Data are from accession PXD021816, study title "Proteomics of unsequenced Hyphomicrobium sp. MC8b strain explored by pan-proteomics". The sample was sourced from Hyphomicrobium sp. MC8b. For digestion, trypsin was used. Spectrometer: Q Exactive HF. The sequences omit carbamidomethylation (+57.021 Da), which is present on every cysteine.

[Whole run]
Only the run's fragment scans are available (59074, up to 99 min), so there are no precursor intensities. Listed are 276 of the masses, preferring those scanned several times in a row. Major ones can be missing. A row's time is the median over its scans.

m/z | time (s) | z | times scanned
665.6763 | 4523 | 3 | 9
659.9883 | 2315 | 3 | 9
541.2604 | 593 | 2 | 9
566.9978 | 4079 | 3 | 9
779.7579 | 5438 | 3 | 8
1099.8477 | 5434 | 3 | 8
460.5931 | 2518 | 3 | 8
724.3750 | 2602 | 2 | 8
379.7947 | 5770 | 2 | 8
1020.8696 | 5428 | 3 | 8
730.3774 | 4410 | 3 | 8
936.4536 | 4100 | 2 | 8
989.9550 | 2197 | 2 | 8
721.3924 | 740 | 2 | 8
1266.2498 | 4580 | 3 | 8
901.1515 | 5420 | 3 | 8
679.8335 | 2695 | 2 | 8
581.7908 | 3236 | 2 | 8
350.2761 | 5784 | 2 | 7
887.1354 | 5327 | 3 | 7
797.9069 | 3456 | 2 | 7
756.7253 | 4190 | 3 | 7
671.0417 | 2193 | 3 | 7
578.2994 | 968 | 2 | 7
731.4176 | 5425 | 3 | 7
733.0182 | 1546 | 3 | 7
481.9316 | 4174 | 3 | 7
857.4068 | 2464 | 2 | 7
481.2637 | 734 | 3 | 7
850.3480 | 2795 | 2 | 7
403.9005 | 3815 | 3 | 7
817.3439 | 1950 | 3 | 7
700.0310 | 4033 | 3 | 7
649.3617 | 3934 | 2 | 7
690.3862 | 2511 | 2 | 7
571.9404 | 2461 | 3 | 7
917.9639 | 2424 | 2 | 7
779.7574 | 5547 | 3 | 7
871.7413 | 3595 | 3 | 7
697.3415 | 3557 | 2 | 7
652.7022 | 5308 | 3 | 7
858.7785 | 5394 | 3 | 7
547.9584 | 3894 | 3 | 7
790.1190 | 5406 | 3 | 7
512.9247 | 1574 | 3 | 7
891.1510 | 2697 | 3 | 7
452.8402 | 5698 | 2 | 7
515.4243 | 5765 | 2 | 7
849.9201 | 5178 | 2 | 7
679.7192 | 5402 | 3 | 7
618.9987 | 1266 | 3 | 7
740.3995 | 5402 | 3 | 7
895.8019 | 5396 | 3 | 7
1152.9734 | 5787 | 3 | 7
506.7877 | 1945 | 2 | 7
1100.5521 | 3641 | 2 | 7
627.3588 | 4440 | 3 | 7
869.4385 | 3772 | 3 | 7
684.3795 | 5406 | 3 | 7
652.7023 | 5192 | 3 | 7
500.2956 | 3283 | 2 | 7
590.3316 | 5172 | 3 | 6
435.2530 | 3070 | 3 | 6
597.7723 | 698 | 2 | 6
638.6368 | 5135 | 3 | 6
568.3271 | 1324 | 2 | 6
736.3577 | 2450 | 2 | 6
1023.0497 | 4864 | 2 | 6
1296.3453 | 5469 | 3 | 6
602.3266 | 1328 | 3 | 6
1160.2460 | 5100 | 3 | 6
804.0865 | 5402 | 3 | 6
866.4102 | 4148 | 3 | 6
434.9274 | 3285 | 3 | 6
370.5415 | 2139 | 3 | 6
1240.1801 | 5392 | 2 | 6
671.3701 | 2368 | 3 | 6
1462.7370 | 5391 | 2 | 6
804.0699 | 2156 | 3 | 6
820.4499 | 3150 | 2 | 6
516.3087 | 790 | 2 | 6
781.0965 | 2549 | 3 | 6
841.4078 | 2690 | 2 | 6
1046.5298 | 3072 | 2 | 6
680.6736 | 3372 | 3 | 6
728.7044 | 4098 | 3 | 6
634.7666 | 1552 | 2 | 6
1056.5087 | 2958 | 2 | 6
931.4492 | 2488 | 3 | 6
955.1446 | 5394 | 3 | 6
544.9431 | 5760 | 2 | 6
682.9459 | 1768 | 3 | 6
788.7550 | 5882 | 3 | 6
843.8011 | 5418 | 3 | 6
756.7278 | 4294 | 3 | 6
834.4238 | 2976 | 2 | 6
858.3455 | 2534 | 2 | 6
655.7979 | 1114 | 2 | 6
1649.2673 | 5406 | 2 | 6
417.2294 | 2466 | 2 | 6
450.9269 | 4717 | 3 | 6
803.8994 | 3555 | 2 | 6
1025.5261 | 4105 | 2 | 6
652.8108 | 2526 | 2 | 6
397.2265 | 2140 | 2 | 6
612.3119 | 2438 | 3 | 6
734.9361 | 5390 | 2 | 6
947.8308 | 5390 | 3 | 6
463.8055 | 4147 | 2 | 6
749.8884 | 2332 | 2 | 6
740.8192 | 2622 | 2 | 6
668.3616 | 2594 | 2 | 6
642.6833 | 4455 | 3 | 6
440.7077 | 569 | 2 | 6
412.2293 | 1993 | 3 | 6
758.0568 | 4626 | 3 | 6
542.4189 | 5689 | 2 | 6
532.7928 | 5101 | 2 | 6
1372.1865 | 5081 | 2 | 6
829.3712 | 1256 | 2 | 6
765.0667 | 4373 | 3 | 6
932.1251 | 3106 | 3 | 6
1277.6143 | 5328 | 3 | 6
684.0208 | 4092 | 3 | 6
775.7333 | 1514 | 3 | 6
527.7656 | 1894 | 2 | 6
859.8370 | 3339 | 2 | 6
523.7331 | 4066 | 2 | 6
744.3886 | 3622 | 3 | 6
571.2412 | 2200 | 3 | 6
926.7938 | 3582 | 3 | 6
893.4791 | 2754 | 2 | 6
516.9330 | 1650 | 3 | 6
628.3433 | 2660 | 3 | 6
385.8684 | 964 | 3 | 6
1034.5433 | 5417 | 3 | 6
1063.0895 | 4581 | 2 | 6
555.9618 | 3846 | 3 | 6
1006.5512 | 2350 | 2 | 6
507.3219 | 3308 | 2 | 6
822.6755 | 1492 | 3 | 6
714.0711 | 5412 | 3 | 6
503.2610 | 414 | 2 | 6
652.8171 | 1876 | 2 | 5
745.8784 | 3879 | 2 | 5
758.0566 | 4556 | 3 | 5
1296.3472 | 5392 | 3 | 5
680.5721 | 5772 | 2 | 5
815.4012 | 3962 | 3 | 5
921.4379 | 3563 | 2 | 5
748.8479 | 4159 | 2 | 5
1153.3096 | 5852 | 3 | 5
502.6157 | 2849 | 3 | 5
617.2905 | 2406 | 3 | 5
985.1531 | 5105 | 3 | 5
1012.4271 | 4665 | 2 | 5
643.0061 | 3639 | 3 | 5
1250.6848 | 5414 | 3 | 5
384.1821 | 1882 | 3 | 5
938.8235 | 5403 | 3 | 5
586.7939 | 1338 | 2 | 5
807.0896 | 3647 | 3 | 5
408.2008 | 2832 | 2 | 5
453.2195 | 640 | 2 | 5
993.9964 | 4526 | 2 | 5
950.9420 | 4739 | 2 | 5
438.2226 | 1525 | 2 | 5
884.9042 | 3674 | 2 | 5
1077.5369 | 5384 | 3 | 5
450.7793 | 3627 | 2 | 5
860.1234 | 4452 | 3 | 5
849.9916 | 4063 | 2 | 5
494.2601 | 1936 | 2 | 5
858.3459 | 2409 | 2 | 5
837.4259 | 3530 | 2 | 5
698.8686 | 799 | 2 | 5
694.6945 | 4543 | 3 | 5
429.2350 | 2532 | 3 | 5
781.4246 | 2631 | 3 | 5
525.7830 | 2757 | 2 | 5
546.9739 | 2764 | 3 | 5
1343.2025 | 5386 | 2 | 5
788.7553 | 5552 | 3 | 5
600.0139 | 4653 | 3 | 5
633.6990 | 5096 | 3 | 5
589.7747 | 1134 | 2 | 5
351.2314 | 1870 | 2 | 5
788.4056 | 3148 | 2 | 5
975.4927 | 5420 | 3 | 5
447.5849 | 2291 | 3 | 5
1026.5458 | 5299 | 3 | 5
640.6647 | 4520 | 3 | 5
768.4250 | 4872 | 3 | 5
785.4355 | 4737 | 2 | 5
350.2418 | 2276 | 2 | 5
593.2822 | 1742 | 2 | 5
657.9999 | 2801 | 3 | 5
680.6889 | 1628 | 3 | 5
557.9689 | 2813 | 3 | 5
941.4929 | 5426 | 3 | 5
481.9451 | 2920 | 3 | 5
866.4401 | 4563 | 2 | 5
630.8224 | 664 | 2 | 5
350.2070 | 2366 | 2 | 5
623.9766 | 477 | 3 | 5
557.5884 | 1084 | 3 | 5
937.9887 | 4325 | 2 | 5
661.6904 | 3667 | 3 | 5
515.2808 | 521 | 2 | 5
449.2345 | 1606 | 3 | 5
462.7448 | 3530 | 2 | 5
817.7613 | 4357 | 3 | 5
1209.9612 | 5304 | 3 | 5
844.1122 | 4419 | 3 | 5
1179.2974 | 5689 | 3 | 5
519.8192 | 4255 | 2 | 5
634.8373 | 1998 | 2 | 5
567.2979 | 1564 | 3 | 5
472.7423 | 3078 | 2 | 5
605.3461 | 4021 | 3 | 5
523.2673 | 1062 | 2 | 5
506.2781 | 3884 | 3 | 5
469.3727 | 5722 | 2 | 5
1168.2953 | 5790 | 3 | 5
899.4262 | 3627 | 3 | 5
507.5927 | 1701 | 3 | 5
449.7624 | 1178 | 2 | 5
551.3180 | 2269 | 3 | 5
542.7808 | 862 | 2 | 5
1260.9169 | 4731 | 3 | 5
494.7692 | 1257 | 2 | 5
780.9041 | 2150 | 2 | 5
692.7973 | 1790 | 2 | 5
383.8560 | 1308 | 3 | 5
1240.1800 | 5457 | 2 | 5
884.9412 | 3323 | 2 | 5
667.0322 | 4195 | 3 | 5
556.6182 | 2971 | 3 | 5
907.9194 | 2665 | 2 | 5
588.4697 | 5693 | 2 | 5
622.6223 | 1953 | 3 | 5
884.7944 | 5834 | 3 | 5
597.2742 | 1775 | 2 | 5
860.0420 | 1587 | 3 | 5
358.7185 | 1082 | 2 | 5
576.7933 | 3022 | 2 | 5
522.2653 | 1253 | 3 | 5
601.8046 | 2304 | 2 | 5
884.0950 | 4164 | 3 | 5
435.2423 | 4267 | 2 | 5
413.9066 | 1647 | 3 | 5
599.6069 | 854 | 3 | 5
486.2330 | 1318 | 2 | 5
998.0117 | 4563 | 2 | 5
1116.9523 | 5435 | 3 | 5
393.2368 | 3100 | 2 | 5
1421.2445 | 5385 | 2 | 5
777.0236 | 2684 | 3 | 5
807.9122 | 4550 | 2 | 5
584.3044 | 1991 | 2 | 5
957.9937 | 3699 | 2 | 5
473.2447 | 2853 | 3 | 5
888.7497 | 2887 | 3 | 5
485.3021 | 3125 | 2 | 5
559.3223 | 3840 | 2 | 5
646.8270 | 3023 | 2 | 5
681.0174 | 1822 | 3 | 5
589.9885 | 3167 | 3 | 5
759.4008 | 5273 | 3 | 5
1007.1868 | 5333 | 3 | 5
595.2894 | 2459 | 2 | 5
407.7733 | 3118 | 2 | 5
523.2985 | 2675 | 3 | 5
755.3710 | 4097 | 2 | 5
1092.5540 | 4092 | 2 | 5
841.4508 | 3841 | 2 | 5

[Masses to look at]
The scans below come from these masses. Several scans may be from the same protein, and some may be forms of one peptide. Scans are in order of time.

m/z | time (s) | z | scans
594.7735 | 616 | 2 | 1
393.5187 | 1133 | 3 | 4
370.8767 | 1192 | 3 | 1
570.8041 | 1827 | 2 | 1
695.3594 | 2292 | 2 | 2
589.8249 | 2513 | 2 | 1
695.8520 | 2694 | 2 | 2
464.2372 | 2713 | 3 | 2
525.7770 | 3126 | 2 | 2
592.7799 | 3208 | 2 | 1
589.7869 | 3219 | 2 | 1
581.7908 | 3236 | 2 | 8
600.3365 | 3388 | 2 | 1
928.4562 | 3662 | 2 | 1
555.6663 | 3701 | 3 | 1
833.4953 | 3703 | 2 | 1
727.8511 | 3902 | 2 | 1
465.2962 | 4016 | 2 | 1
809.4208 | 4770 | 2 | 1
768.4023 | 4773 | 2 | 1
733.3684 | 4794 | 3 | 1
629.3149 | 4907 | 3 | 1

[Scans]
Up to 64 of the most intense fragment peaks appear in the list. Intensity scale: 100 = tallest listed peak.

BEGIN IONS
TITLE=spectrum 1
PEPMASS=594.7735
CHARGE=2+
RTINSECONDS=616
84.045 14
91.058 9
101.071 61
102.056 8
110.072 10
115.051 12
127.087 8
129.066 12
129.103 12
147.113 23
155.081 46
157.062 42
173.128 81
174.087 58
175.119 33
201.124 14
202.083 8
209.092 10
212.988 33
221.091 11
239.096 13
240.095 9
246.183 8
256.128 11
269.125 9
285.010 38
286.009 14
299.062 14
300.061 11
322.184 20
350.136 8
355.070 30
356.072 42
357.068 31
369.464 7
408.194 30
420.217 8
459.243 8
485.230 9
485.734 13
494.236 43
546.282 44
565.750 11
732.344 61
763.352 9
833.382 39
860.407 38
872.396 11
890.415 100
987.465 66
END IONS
Peptide call: NSPGTGESHFR
Confidence in the match: 0.99
Fragment annotation: 175.12 (y1); 322.18 (y2); 459.24 (y3); 546.28 (y4); 732.34 (y6); 833.38 (y7); 890.42 (y8); 987.47 (y9); 494.24 (y9++); 202.08 (b2); 408.19 (y7-H2O++); 872.40 (y8-H2O); 485.23 (y9-H2O++); 174.09 (a2); 127.09 (PG-CO internal); 155.08 (PG internal); 256.13 (PGT internal); 84.05 (imm. E-H2O); 102.06 (imm. E); 110.07 (imm. H)

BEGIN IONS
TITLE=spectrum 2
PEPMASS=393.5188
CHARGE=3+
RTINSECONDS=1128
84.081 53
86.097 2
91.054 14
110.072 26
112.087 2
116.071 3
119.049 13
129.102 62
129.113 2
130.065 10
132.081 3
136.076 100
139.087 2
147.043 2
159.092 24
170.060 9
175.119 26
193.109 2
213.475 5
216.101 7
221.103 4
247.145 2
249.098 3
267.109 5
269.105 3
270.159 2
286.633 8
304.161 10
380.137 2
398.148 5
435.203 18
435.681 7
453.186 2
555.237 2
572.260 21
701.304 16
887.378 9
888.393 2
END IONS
Peptide call: YKWEHMER
Confidence in the match: 0.99
Fragment annotation: 175.12 (y1); 304.16 (y2); 435.20 (y3); 572.26 (y4); 286.63 (y4++); 701.30 (y5); 887.38 (y6); 555.24 (y4-NH3); 435.68 (y6-NH3++); 249.10 (EH-H2O internal); 267.11 (EH internal); 269.11 (HM internal); 380.14 (EHM-H2O internal); 398.15 (EHM internal); 453.19 (WEH internal); 84.08 (imm. K-NH3); 110.07 (imm. H); 112.09 (imm. R-NH3); 129.11 (imm. R); 136.08 (imm. Y); 159.09 (imm. W)

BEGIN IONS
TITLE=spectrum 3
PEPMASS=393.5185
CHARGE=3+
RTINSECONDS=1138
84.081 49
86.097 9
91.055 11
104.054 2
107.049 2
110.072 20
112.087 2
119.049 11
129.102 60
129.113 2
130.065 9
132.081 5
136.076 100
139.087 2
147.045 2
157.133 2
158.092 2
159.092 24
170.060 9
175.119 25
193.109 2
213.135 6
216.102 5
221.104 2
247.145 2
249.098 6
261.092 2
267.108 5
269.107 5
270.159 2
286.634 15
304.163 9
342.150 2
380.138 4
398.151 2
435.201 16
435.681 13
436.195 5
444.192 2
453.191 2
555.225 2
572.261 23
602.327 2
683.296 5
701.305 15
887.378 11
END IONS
Same precursor as scan 2 and at about the same time. Shared peaks include that scan's y1, y2, y3, y4, y4++, y5 and y6.
Peptide call: YKWEHMER
Confidence in the match: 0.99
Fragment annotation: 175.12 (y1); 304.16 (y2); 435.20 (y3); 572.26 (y4); 286.63 (y4++); 701.31 (y5); 887.38 (y6); 444.19 (y6++); 158.09 (y1-NH3); 683.30 (y5-H2O); 342.15 (y5-H2O++); 435.68 (y6-NH3++); 249.10 (EH-H2O internal); 261.09 (ME internal); 267.11 (EH internal); 269.11 (HM internal); 380.14 (EHM-H2O internal); 398.15 (EHM internal); 453.19 (WEH internal); 84.08 (imm. K-NH3); 104.05 (imm. M); 110.07 (imm. H); 112.09 (imm. R-NH3); 129.11 (imm. R); 136.08 (imm. Y); 159.09 (imm. W)

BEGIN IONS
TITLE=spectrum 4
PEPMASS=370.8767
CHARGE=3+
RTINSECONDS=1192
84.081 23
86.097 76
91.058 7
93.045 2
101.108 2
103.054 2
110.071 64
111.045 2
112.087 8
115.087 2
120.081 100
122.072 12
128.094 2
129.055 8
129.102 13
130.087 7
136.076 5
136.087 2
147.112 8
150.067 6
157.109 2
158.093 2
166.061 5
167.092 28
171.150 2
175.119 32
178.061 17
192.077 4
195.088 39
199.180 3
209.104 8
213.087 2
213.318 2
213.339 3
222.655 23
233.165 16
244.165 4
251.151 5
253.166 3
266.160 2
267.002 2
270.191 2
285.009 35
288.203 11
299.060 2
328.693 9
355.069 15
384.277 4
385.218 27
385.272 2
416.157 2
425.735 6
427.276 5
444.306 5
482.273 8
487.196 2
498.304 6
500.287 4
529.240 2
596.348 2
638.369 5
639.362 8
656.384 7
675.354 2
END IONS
Peptide call: FIGHPDLRR
Confidence in the match: 0.60
Competing matches: something else (0.40)
Fragment annotation: 175.12 (y1); 444.31 (y3); 222.66 (y3++); 656.38 (y5); 328.69 (y5++); 425.74 (y7++); 482.27 (y8++); 157.11 (y1-H2O); 158.09 (y1-NH3); 427.28 (y3-NH3); 638.37 (y5-H2O); 639.36 (y5-NH3); 233.17 (a2); 167.09 (GH-CO internal); 195.09 (GH internal); 213.09 (PD internal); 270.19 (LR internal); 385.22 (DLR internal); 86.10 (imm. L/I); 110.07 (imm. H); 112.09 (imm. R-NH3); 120.08 (imm. F)

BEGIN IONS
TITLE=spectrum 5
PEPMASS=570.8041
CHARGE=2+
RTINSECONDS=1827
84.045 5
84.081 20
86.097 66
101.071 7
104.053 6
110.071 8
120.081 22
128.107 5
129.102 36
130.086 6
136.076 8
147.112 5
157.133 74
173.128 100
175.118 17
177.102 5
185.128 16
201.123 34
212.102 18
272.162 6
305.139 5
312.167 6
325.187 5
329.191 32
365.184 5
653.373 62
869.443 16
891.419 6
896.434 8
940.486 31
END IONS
Peptide call: TVASEPNIPGR
Confidence in the match: 0.99
Fragment annotation: 175.12 (y1); 329.19 (y3); 653.37 (y6); 869.44 (y8); 940.49 (y9); 201.12 (b2); 272.16 (b3); 312.17 (y3-NH3); 173.13 (a2); 212.10 (PN internal); 325.19 (PNI internal); 84.05 (imm. E-H2O); 86.10 (imm. L/I)

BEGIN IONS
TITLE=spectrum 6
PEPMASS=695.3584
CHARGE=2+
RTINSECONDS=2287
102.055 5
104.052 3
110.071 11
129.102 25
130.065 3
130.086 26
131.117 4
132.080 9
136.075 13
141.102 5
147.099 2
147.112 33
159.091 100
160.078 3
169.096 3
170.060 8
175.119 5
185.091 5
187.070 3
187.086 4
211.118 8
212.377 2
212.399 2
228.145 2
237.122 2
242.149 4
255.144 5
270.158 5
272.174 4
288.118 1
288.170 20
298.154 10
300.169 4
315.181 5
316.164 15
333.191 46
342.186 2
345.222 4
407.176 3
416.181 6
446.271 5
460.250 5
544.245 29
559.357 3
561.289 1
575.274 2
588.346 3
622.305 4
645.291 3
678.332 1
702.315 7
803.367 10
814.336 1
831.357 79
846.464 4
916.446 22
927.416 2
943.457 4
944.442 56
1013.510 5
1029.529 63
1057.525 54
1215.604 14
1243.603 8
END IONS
Peptide call: ARNSDTGELLWK
Confidence in the match: 0.99
Fragment annotation: 147.11 (y1); 333.19 (y2); 446.27 (y3); 559.36 (y4); 846.46 (y7); 228.15 (b2); 342.19 (b3); 544.25 (b5); 645.29 (b6); 702.32 (b7); 831.36 (b8); 416.18 (b8++); 944.44 (b9); 1057.53 (b10); 1243.60 (b11); 622.31 (b11++); 129.10 (y1-H2O); 130.09 (y1-NH3); 315.18 (y2-H2O); 316.16 (y2-NH3); 211.12 (b2-NH3); 814.34 (b8-NH3); 407.18 (b8-H2O++); 927.42 (b9-NH3); 916.45 (a9); 1029.53 (a10); 1215.60 (a11); 187.07 (GE internal); 272.17 (LW-CO internal); 288.12 (TGE internal); 300.17 (LW internal); 102.06 (imm. E); 159.09 (imm. W)

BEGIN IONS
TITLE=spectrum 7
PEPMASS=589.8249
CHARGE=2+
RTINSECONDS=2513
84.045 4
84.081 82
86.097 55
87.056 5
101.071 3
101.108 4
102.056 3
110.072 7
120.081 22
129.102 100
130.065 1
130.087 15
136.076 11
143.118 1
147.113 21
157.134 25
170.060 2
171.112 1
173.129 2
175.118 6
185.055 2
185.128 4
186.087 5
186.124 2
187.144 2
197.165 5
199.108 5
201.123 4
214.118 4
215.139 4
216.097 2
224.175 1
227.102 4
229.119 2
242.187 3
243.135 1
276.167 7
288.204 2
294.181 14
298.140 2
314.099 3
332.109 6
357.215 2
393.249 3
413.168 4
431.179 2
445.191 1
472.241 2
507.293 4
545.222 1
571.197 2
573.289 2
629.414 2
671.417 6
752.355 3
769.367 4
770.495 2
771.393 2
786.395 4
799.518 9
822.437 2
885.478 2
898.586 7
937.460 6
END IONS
Peptide call: KLDDTVNVFK
Confidence in the match: 0.99
Fragment annotation: 147.11 (y1); 294.18 (y2); 393.25 (y3); 507.29 (y4); 822.44 (y7); 937.46 (y8); 242.19 (b2); 357.22 (b3); 472.24 (b4); 573.29 (b5); 786.40 (b7); 885.48 (b8); 129.10 (y1-H2O); 130.09 (y1-NH3); 224.18 (b2-H2O); 769.37 (b7-NH3); 101.11 (a1); 314.10 (DDT-H2O internal); 332.11 (DDT internal); 431.18 (DDTV internal); 445.19 (LDDT internal); 84.08 (imm. K-NH3); 86.10 (imm. L/I); 87.06 (imm. N); 120.08 (imm. F)

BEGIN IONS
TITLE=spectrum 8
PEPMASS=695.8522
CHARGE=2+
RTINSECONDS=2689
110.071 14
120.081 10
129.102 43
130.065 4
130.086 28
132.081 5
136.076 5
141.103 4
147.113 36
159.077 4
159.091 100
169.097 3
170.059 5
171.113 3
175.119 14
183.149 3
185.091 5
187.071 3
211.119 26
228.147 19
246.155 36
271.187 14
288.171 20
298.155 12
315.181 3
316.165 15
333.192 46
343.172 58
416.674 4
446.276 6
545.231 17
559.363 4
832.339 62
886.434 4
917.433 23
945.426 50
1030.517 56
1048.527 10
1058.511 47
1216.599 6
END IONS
Relative to scan 6, this peptide measures about 0.99 Da heavier. The peaks in common include that scan's b2, y1, y2, y3 and y4. Moved by the same mass, divided by the ion's charge: that scan's b3 to 343.17, b5 to 545.23, b8 to 832.34, b8++ to 416.67, b9 to 945.43.
Peptide call: ARN[+0.9840]SDTGELLWK
Confidence in the match: 0.99
Fragment annotation: 147.11 (y1); 333.19 (y2); 446.28 (y3); 559.36 (y4); 1048.53 (y9); 228.15 (b2); 343.17 (b3); 545.23 (b5); 832.34 (b8); 416.67 (b8++); 945.43 (b9); 1058.51 (b10); 129.10 (y1-H2O); 130.09 (y1-NH3); 316.17 (y2-NH3); 1030.52 (y9-H2O); 211.12 (b2-NH3); 315.18 (a3); 917.43 (a9); 159.08 (TG internal); 187.07 (GE internal); 159.09 (imm. W)

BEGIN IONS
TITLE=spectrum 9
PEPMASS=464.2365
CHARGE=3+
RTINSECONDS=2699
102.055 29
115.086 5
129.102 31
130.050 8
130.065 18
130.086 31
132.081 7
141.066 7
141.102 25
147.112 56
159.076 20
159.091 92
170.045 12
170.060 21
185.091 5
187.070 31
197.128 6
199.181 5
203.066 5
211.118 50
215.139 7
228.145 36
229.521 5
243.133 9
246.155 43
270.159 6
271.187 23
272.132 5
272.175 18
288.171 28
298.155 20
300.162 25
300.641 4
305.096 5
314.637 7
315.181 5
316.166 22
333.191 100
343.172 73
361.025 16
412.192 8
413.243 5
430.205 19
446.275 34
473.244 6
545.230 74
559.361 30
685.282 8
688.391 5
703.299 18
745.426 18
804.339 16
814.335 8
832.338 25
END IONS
The same neutral mass as scan 8, at another charge and at about the same time. Shared peaks include scan 8's b2, b3, b5, b8, y1, y2, y3 and y4.
Peptide call: ARN[+0.9840]SDTGELLWK
Confidence in the match: 0.99
Fragment annotation: 147.11 (y1); 333.19 (y2); 446.28 (y3); 559.36 (y4); 745.43 (y6); 228.15 (b2); 343.17 (b3); 430.21 (b4); 545.23 (b5); 703.30 (b7); 832.34 (b8); 129.10 (y1-H2O); 130.09 (y1-NH3); 316.17 (y2-NH3); 211.12 (b2-NH3); 412.19 (b4-H2O); 314.64 (b6-H2O++); 685.28 (b7-H2O); 814.34 (b8-H2O); 315.18 (a3); 141.07 (TG-H2O internal); 159.08 (TG internal); 187.07 (GE internal); 203.07 (N[+0.9840]S internal); 215.14 (EL-CO internal); 243.13 (EL internal); 272.13 (RN[+0.9840] internal); 102.06 (imm. E); 159.09 (imm. W)

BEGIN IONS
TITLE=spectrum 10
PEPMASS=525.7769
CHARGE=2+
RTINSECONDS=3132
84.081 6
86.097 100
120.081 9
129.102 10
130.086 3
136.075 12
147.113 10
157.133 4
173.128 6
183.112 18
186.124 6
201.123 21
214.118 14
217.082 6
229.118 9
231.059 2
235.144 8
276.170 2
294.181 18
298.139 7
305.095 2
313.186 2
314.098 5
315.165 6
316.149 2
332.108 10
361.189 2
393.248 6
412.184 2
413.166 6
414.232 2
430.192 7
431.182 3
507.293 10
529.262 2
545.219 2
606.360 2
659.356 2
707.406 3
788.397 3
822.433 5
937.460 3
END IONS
Against scan 7, the neutral mass is about 128.10 Da lighter. Recurring here: scan 7's y1, y2, y3, y4, y7 and y8. Moved by the same mass: that scan's b3 to 229.12 (b2 here).
Peptide call: LDDTVNVFK
Confidence in the match: 0.99
Fragment annotation: 147.11 (y1); 294.18 (y2); 393.25 (y3); 507.29 (y4); 606.36 (y5); 707.41 (y6); 822.43 (y7); 937.46 (y8); 229.12 (b2); 129.10 (y1-H2O); 130.09 (y1-NH3); 276.17 (y2-H2O); 201.12 (a2); 316.15 (a3); 186.12 (VN-CO internal); 214.12 (VN internal); 217.08 (DT internal); 231.06 (DD internal); 313.19 (VNV internal); 314.10 (DDT-H2O internal); 315.17 (TVN internal); 332.11 (DDT internal); 361.19 (NVF internal); 414.23 (TVNV internal); 430.19 (DTVN internal); 84.08 (imm. K-NH3); 86.10 (imm. L/I); 120.08 (imm. F)

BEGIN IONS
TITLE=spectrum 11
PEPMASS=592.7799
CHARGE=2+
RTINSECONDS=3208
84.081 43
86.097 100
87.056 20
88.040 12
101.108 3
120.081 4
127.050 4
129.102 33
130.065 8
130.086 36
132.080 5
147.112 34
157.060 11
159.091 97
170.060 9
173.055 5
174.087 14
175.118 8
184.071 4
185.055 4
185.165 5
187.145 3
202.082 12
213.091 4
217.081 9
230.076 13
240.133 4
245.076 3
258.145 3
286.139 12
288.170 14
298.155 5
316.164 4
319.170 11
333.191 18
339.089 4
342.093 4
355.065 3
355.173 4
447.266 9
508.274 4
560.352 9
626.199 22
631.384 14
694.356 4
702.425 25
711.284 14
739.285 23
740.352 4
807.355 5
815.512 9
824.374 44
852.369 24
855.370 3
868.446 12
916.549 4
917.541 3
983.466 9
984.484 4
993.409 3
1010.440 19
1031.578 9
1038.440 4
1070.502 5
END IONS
Against scan 6, the neutral mass is about 205.16 Da lighter. Shared peaks include that scan's y1 and y2. Moved by the same mass: that scan's b5 to 339.09 (b3 here), b8 to 626.20 (b6 here), b9 to 739.29 (b7 here), b10 to 852.37 (b8 here), b11 to 1038.44 (b9 here).
Peptide call: NSDTGELLWK with a sodium ion in place of a proton (+21.982 Da); the site is not settled
Confidence in the match: 0.90
Fragment annotation: 147.11 (y1); 333.19 (y2); 983.47 (y8); 1070.50 (y9); 202.08 (b2); 339.09 (b3); 626.20 (b6); 739.29 (b7); 852.37 (b8); 1038.44 (b9); 129.10 (y1-H2O); 130.09 (y1-NH3); 316.16 (y2-NH3); 184.07 (b2-H2O); 185.06 (b2-NH3); 87.06 (a1); 174.09 (a2); 711.28 (a7); 824.37 (a8); 84.08 (imm. K-NH3); 86.10 (imm. L/I); 101.11 (imm. K); 159.09 (imm. W)

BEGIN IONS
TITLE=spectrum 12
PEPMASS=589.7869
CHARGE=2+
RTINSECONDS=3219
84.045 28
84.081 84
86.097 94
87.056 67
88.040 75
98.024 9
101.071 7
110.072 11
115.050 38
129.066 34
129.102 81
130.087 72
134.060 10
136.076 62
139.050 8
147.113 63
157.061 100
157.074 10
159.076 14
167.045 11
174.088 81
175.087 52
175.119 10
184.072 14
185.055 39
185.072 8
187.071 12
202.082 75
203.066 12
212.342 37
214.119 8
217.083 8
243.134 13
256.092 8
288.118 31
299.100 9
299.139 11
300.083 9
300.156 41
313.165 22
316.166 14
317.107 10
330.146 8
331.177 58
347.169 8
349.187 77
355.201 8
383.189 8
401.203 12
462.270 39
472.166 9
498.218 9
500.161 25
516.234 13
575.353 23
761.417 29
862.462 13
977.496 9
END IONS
Relative to scan 11, this peptide measures about 5.99 Da lighter. Shared peaks include scan 11's b2 and y1. Shifted by that mass: scan 11's y8 to 977.50.
Peptide call: NSDTGELLW[+15.9949]K
Confidence in the match: 0.90
Fragment annotation: 147.11 (y1); 349.19 (y2); 462.27 (y3); 575.35 (y4); 761.42 (y6); 862.46 (y7); 977.50 (y8); 202.08 (b2); 317.11 (b3); 129.10 (y1-H2O); 130.09 (y1-NH3); 331.18 (y2-H2O); 184.07 (b2-H2O); 185.06 (b2-NH3); 299.10 (b3-H2O); 300.08 (b3-NH3); 87.06 (a1); 174.09 (a2); 159.08 (TG internal); 187.07 (GE internal); 203.07 (SD internal); 217.08 (DT internal); 243.13 (EL internal); 288.12 (TGE internal); 300.16 (GEL internal); 316.17 (LW[+15.9949] internal); 401.20 (TGEL internal); 84.05 (imm. E-H2O); 84.08 (imm. K-NH3); 86.10 (imm. L/I); 88.04 (imm. D)

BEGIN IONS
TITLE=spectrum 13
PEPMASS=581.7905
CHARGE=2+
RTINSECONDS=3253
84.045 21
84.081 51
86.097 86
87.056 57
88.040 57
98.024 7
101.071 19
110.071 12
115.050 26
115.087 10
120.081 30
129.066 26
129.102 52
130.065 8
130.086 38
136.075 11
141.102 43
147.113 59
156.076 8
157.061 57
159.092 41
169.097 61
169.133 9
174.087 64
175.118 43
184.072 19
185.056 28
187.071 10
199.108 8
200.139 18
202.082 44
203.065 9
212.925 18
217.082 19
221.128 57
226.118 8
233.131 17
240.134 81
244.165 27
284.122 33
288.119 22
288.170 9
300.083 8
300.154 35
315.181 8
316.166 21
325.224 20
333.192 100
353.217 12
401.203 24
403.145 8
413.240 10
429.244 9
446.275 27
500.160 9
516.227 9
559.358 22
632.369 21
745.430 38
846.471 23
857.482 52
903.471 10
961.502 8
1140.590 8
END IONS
Against scan 12, this peptide measures about 15.99 Da lighter. Shared peaks include scan 12's b2 and y1. Moved by the same mass: scan 12's y2 to 333.19, y3 to 446.28, y4 to 559.36, y6 to 745.43, y7 to 846.47.
Peptide call: NSDTGELLWK
Confidence in the match: 0.99
Fragment annotation: 147.11 (y1); 333.19 (y2); 446.28 (y3); 559.36 (y4); 745.43 (y6); 846.47 (y7); 961.50 (y8); 202.08 (b2); 129.10 (y1-H2O); 130.09 (y1-NH3); 315.18 (y2-H2O); 316.17 (y2-NH3); 429.24 (y3-NH3); 184.07 (b2-H2O); 185.06 (b2-NH3); 300.08 (b3-NH3); 87.06 (a1); 174.09 (a2); 288.12 (TGE internal); 300.15 (GEL internal); 401.20 (TGEL internal); 403.15 (DTGE internal); 413.24 (GELL internal); 84.05 (imm. E-H2O); 84.08 (imm. K-NH3); 86.10 (imm. L/I); 88.04 (imm. D); 159.09 (imm. W)

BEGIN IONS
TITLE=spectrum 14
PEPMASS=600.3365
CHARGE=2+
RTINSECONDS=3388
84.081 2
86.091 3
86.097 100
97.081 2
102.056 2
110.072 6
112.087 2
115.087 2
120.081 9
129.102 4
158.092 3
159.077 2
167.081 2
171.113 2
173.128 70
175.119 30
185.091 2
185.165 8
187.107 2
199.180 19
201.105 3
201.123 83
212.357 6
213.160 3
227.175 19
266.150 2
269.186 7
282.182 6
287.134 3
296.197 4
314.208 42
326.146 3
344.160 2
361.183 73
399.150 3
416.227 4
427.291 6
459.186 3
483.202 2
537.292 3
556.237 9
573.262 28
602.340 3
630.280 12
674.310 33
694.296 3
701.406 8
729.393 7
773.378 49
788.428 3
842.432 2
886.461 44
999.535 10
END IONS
Peptide call: SLILVTPDGER
Confidence in the match: 0.99
Fragment annotation: 175.12 (y1); 361.18 (y3); 573.26 (y5); 287.13 (y5++); 674.31 (y6); 773.38 (y7); 886.46 (y8); 201.12 (b2); 314.21 (b3); 427.29 (b4); 158.09 (y1-NH3); 344.16 (y3-NH3); 459.19 (y4-NH3); 556.24 (y5-NH3); 296.20 (b3-H2O); 173.13 (a2); 185.17 (LV-CO internal); 199.18 (LI-CO internal); 213.16 (LV internal); 227.18 (LI internal); 399.15 (PDGE internal); 86.10 (imm. L/I); 102.06 (imm. E); 112.09 (imm. R-NH3)

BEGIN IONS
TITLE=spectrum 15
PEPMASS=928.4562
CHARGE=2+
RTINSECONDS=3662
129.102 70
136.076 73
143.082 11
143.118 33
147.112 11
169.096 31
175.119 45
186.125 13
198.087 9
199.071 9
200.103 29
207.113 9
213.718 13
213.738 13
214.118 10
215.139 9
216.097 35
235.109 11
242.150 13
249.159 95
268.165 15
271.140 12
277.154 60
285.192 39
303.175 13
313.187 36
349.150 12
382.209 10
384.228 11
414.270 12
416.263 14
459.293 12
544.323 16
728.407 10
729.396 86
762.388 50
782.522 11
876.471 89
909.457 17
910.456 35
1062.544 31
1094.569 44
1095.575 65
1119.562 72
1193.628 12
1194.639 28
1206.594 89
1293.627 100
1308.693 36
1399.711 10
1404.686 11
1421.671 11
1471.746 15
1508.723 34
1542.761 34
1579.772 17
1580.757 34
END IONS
Peptide call: IYASQSSGWFGQQIQR
Confidence in the match: 0.99
Fragment annotation: 175.12 (y1); 303.18 (y2); 416.26 (y3); 544.32 (y4); 729.40 (y6); 876.47 (y7); 1062.54 (y8); 1119.56 (y9); 1206.59 (y10); 1293.63 (y11); 1421.67 (y12); 1508.72 (y13); 1579.77 (y14); 277.15 (b2); 1404.69 (y12-NH3); 249.16 (a2); 198.09 (SQ-H2O internal); 207.11 (YA-CO internal); 216.10 (SQ internal); 235.11 (YA internal); 242.15 (QI internal); 136.08 (imm. Y)

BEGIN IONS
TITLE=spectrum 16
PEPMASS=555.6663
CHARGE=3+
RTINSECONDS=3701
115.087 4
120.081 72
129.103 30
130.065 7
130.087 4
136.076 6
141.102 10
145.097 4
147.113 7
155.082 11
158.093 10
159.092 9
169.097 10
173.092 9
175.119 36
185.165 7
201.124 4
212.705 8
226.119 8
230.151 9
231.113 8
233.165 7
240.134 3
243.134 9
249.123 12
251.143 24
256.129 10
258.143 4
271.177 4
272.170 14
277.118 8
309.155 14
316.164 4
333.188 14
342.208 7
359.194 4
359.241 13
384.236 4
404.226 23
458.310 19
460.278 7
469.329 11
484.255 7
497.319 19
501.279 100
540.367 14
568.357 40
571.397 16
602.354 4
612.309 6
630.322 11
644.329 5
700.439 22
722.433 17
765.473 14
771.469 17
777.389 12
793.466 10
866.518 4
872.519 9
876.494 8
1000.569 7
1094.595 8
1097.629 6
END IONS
Peptide call: RLNLAPGATAEIVALR
Confidence in the match: 0.99
Fragment annotation: 175.12 (y1); 359.24 (y3); 458.31 (y4); 571.40 (y5); 700.44 (y6); 771.47 (y7); 872.52 (y8); 1000.57 (y10); 1097.63 (y11); 384.24 (b3); 497.32 (b4); 568.36 (b5); 722.43 (b7); 793.47 (b8); 1094.60 (b11); 158.09 (y1-NH3); 271.18 (y2-NH3); 342.21 (y3-NH3); 876.49 (b9-H2O); 765.47 (a8); 226.12 (APG internal)

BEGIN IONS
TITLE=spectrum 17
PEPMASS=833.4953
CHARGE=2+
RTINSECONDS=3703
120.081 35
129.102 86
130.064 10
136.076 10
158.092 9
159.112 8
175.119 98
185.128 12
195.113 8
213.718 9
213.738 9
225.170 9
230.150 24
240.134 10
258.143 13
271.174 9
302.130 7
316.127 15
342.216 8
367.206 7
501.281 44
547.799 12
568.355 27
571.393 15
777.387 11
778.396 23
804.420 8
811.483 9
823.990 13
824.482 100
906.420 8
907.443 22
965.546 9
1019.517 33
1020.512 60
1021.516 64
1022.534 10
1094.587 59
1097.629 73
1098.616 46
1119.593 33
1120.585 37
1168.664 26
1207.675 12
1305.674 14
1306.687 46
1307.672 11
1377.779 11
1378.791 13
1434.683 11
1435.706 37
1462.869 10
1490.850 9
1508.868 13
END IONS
Peptide call: RLNLAPGATAEIVALR via the M+1 peak
Confidence in the match: 0.99
Fragment annotation: 175.12 (y1); 571.39 (y5); 1097.63 (y11); 1168.66 (y12); 1508.87 (y15); 568.36 (b5); 965.55 (b10); 1094.59 (b11); 547.80 (b11++); 1207.68 (b12); 1377.78 (b14); 1490.85 (b15); 158.09 (y1-NH3); 271.17 (y2-NH3); 342.22 (y3-NH3); 367.21 (b3-NH3); 1462.87 (a15); 823.99 (parent-H2O++); 824.48 (parent-NH3++); 1378.79 (b14 isotope)

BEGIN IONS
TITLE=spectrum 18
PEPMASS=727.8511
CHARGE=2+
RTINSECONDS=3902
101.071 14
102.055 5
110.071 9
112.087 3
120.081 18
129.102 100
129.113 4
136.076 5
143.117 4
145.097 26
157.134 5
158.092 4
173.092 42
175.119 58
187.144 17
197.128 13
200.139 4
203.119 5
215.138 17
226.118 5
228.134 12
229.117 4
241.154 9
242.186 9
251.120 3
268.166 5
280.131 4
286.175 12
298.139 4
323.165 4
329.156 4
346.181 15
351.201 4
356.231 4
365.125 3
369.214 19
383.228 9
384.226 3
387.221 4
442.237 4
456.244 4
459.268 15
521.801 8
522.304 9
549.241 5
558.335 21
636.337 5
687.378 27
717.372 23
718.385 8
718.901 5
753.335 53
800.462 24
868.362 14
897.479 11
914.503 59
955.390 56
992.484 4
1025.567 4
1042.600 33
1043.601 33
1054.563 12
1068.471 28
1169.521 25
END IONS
Peptide call: TALTLSDGFCVDR
Confidence in the match: 0.99
Fragment annotation: 175.12 (y1); 549.24 (y4); 753.34 (y6); 868.36 (y7); 955.39 (y8); 1068.47 (y9); 1169.52 (y10); 173.09 (b2); 286.18 (b3); 387.22 (b4); 158.09 (y1-NH3); 268.17 (b3-H2O); 369.21 (b4-H2O); 145.10 (a2); 365.13 (GFC internal); 112.09 (imm. R-NH3); 120.08 (imm. F); 129.11 (imm. R)

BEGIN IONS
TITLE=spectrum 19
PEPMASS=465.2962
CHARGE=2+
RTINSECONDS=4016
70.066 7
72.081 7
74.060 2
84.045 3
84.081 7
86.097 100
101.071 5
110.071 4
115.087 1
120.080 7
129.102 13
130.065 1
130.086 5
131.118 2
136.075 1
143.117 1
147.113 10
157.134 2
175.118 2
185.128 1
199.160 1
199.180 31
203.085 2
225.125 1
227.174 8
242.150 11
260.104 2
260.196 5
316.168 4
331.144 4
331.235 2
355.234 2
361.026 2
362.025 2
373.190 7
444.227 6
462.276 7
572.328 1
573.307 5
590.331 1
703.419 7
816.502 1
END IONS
Peptide call: LLLQMALK
Confidence in the match: 0.99
Fragment annotation: 147.11 (y1); 260.20 (y2); 331.24 (y3); 462.28 (y4); 590.33 (y5); 703.42 (y6); 816.50 (y7); 227.17 (b2); 129.10 (y1-H2O); 130.09 (y1-NH3); 573.31 (y5-NH3); 199.18 (a2); 157.13 (AL-CO internal); 185.13 (AL internal); 203.09 (MA internal); 242.15 (LQ internal); 316.17 (MAL internal); 331.14 (QMA internal); 355.23 (LLQ internal); 373.19 (LQM internal); 444.23 (LQMA internal); 84.05 (imm. Q-NH3); 84.08 (imm. K-NH3); 86.10 (imm. L/I); 101.07 (imm. Q)

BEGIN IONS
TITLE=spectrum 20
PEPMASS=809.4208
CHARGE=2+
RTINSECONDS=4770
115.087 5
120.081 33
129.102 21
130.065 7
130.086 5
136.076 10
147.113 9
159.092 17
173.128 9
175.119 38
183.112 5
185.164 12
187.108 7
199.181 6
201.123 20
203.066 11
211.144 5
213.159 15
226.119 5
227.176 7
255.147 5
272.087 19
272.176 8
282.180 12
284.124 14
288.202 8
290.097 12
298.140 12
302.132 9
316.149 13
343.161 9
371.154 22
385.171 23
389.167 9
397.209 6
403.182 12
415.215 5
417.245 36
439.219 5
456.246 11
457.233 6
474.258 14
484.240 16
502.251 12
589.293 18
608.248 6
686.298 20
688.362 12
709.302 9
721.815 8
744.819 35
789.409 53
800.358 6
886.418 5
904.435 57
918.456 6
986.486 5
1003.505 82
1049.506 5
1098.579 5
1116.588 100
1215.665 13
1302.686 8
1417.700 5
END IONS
Peptide call: unidentified

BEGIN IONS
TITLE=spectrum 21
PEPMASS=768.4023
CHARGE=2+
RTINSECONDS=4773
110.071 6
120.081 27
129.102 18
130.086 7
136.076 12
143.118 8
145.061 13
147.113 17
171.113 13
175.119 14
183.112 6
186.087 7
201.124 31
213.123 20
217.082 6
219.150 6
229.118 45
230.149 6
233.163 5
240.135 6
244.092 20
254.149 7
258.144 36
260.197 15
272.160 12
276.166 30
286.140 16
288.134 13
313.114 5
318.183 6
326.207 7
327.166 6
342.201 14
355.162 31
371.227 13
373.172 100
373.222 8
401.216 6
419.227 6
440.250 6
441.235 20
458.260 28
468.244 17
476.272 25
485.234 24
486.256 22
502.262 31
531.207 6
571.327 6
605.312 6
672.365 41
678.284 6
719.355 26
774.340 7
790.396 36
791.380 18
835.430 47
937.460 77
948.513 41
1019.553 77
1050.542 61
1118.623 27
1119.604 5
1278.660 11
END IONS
Peptide call: SGIDILFANESEIK
Confidence in the match: 0.99
Fragment annotation: 147.11 (y1); 260.20 (y2); 476.27 (y4); 605.31 (y5); 719.36 (y6); 790.40 (y7); 937.46 (y8); 1050.54 (y9); 1278.66 (y11); 145.06 (b2); 258.14 (b3); 373.17 (b4); 486.26 (b5); 129.10 (y1-H2O); 130.09 (y1-NH3); 371.23 (y3-H2O); 458.26 (y4-H2O); 240.14 (b3-H2O); 355.16 (b4-H2O); 468.24 (b5-H2O); 230.15 (a3); 186.09 (AN internal); 201.12 (ID-CO internal); 217.08 (ES internal); 229.12 (ID internal); 244.09 (NE internal); 286.14 (GID internal); 342.20 (IDI internal); 120.08 (imm. F)
Probable co-eluting peptide: LGTFVALYGIPETR, charge 2, m/z 768.93; its peaks: 171.11 (b2); 175.12 (y1); 272.16 (b3); 276.17 (y2); 419.23 (b4); 502.26 (y4); 672.37 (y6); 835.43 (y7); 948.51 (y8); 1019.55 (y9); 1118.62 (y10)

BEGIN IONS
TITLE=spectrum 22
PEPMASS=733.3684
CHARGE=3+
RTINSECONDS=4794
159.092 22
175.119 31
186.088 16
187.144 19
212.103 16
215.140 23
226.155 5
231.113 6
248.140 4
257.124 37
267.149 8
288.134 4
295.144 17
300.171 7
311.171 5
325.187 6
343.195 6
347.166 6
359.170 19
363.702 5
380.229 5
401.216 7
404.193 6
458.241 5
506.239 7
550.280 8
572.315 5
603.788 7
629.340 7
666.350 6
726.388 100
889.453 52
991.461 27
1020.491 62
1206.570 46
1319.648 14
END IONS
Peptide call: AGQFFVGATLWMYPGPKGDR
Confidence in the match: 0.99
Fragment annotation: 175.12 (y1); 347.17 (y3); 572.32 (y5); 629.34 (y6); 726.39 (y7); 363.70 (y7++); 889.45 (y8); 1020.49 (y9); 1206.57 (y10); 603.79 (y10++); 1319.65 (y11); 257.12 (b3); 404.19 (b4); 186.09 (GQ internal); 187.14 (TL-CO internal); 215.14 (TL internal); 226.16 (PK internal); 267.15 (FF-CO internal); 295.14 (FF internal); 300.17 (LW internal); 343.20 (GATL internal); 380.23 (PGPK internal); 401.22 (TLW internal); 159.09 (imm. W)

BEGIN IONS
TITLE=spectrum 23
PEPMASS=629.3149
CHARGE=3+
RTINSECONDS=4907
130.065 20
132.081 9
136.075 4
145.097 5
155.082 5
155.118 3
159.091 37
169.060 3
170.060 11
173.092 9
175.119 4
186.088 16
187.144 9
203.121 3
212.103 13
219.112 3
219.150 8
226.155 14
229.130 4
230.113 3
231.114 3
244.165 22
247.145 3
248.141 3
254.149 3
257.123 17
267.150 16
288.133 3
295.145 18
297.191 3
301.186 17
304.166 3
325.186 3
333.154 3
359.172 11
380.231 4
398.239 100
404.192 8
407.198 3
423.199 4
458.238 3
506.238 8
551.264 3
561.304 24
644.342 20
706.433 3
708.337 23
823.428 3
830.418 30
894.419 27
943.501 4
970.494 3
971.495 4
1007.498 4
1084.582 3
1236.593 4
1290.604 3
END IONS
Against scan 22, this peptide measures about 312.16 Da lighter. The peaks in common include scan 22's b3 and b4. Moved by the same mass: scan 22's y9 to 708.34 (y6 here), y10 to 894.42 (y7 here), y11 to 1007.50 (y8 here).
Peptide call: AGQFFVGATLWM[+15.9949]YPGPK
Confidence in the match: 0.99
Fragment annotation: 244.17 (y2); 301.19 (y3); 398.24 (y4); 561.30 (y5); 708.34 (y6); 894.42 (y7); 1007.50 (y8); 1236.59 (y11); 257.12 (b3); 404.19 (b4); 551.26 (b5); 226.16 (y2-H2O); 380.23 (y4-H2O); 644.34 (y6-CH4SO); 830.42 (y7-CH4SO); 943.50 (y8-CH4SO); 229.13 (a3); 145.10 (AT-CO internal); 155.08 (PG internal); 173.09 (AT internal); 186.09 (GQ internal); 212.10 (GAT-H2O internal); 219.15 (FV-CO internal); 230.11 (GAT internal); 247.15 (FV internal); 267.15 (FF-CO internal); 295.15 (FF internal); 304.17 (FVG internal); 333.15 (GQF internal); 423.20 (QFF internal); 136.08 (imm. Y); 159.09 (imm. W)

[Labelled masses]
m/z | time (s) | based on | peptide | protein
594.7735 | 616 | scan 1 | NSPGTGESHFR | -
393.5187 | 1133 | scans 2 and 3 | YKWEHMER | Methanol dehydrogenase (Cytochrome) large subunit apoprotein (A0A1I7NHC5)
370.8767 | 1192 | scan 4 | FIGHPDLRR (uncertain) | -
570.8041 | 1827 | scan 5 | TVASEPNIPGR | NitT/TauT family transport system substrate-binding protein (A0A1I7MTV8)
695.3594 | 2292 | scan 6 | ARNSDTGELLWK | Methanol dehydrogenase (Cytochrome) large subunit apoprotein (A0A1I7NHC5)
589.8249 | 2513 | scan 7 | KLDDTVNVFK | Methanol dehydrogenase (Cytochrome) large subunit apoprotein (A0A1I7NHC5)
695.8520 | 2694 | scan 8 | ARN[+0.9840]SDTGELLWK | Methanol dehydrogenase (Cytochrome) large subunit apoprotein (A0A1I7NHC5)
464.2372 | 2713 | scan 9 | ARN[+0.9840]SDTGELLWK | Methanol dehydrogenase (Cytochrome) large subunit apoprotein (A0A1I7NHC5)
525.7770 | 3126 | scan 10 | LDDTVNVFK | Methanol dehydrogenase (Cytochrome) large subunit apoprotein (A0A1I7NHC5)
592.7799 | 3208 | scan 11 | NSDTGELLWK, carrying a sodium ion in place of a proton (+21.982 Da) at an undetermined site | Methanol dehydrogenase (Cytochrome) large subunit apoprotein (A0A1I7NHC5)
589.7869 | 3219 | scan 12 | NSDTGELLW[+15.9949]K | Methanol dehydrogenase (Cytochrome) large subunit apoprotein (A0A1I7NHC5)
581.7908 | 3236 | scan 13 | NSDTGELLWK | Methanol dehydrogenase (Cytochrome) large subunit apoprotein (A0A1I7NHC5)
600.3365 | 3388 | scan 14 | SLILVTPDGER | Sugar or nucleoside kinase, ribokinase family (A0A1I7NSD7)
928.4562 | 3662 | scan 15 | IYASQSSGWFGQQIQR | BNR/Asp-box repeat-containing protein (A0A1I7NWU5)
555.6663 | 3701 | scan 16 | RLNLAPGATAEIVALR | -
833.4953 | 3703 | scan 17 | RLNLAPGATAEIVALR via the M+1 peak | -
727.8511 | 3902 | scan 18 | TALTLSDGFCVDR | Sugar or nucleoside kinase, ribokinase family (A0A1I7NSD7)
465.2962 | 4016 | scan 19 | LLLQMALK | NitT/TauT family transport system substrate-binding protein (A0A1I7MTV8)
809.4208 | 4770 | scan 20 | unknown | -
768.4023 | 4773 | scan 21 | SGIDILFANESEIK | a variant or close relative of Sugar or nucleoside kinase, ribokinase family (A0A1I7NSD7)
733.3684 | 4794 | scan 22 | AGQFFVGATLWMYPGPKGDR | Methanol dehydrogenase (Cytochrome) large subunit apoprotein (A0A1I7NHC5)
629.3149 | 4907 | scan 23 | AGQFFVGATLWM[+15.9949]YPGPK | Methanol dehydrogenase (Cytochrome) large subunit apoprotein (A0A1I7NHC5)

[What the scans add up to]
- Scans 2, 3, 6, 7, 8, 9, 10, 11, 12, 13, 22 and 23: 7 peptides of Methanol dehydrogenase (Cytochrome) large subunit apoprotein (SAMN04488557_2193, A0A1I7NHC5, Hyphomicrobium facile). These scans cover residues 382-391, 459-478, 497-504 and 530-541 of its 629 residues.
- Scans 5 and 19: 2 peptides of NitT/TauT family transport system substrate-binding protein (SAMN04488557_0179, A0A1I7MTV8, Hyphomicrobium facile). These scans cover residues 137-155 of its 342 residues.
- Scans 14, 18 and 21: 3 peptides of Sugar or nucleoside kinase, ribokinase family (SAMN04488557_3236, A0A1I7NSD7, Hyphomicrobium facile) or of its close relatives.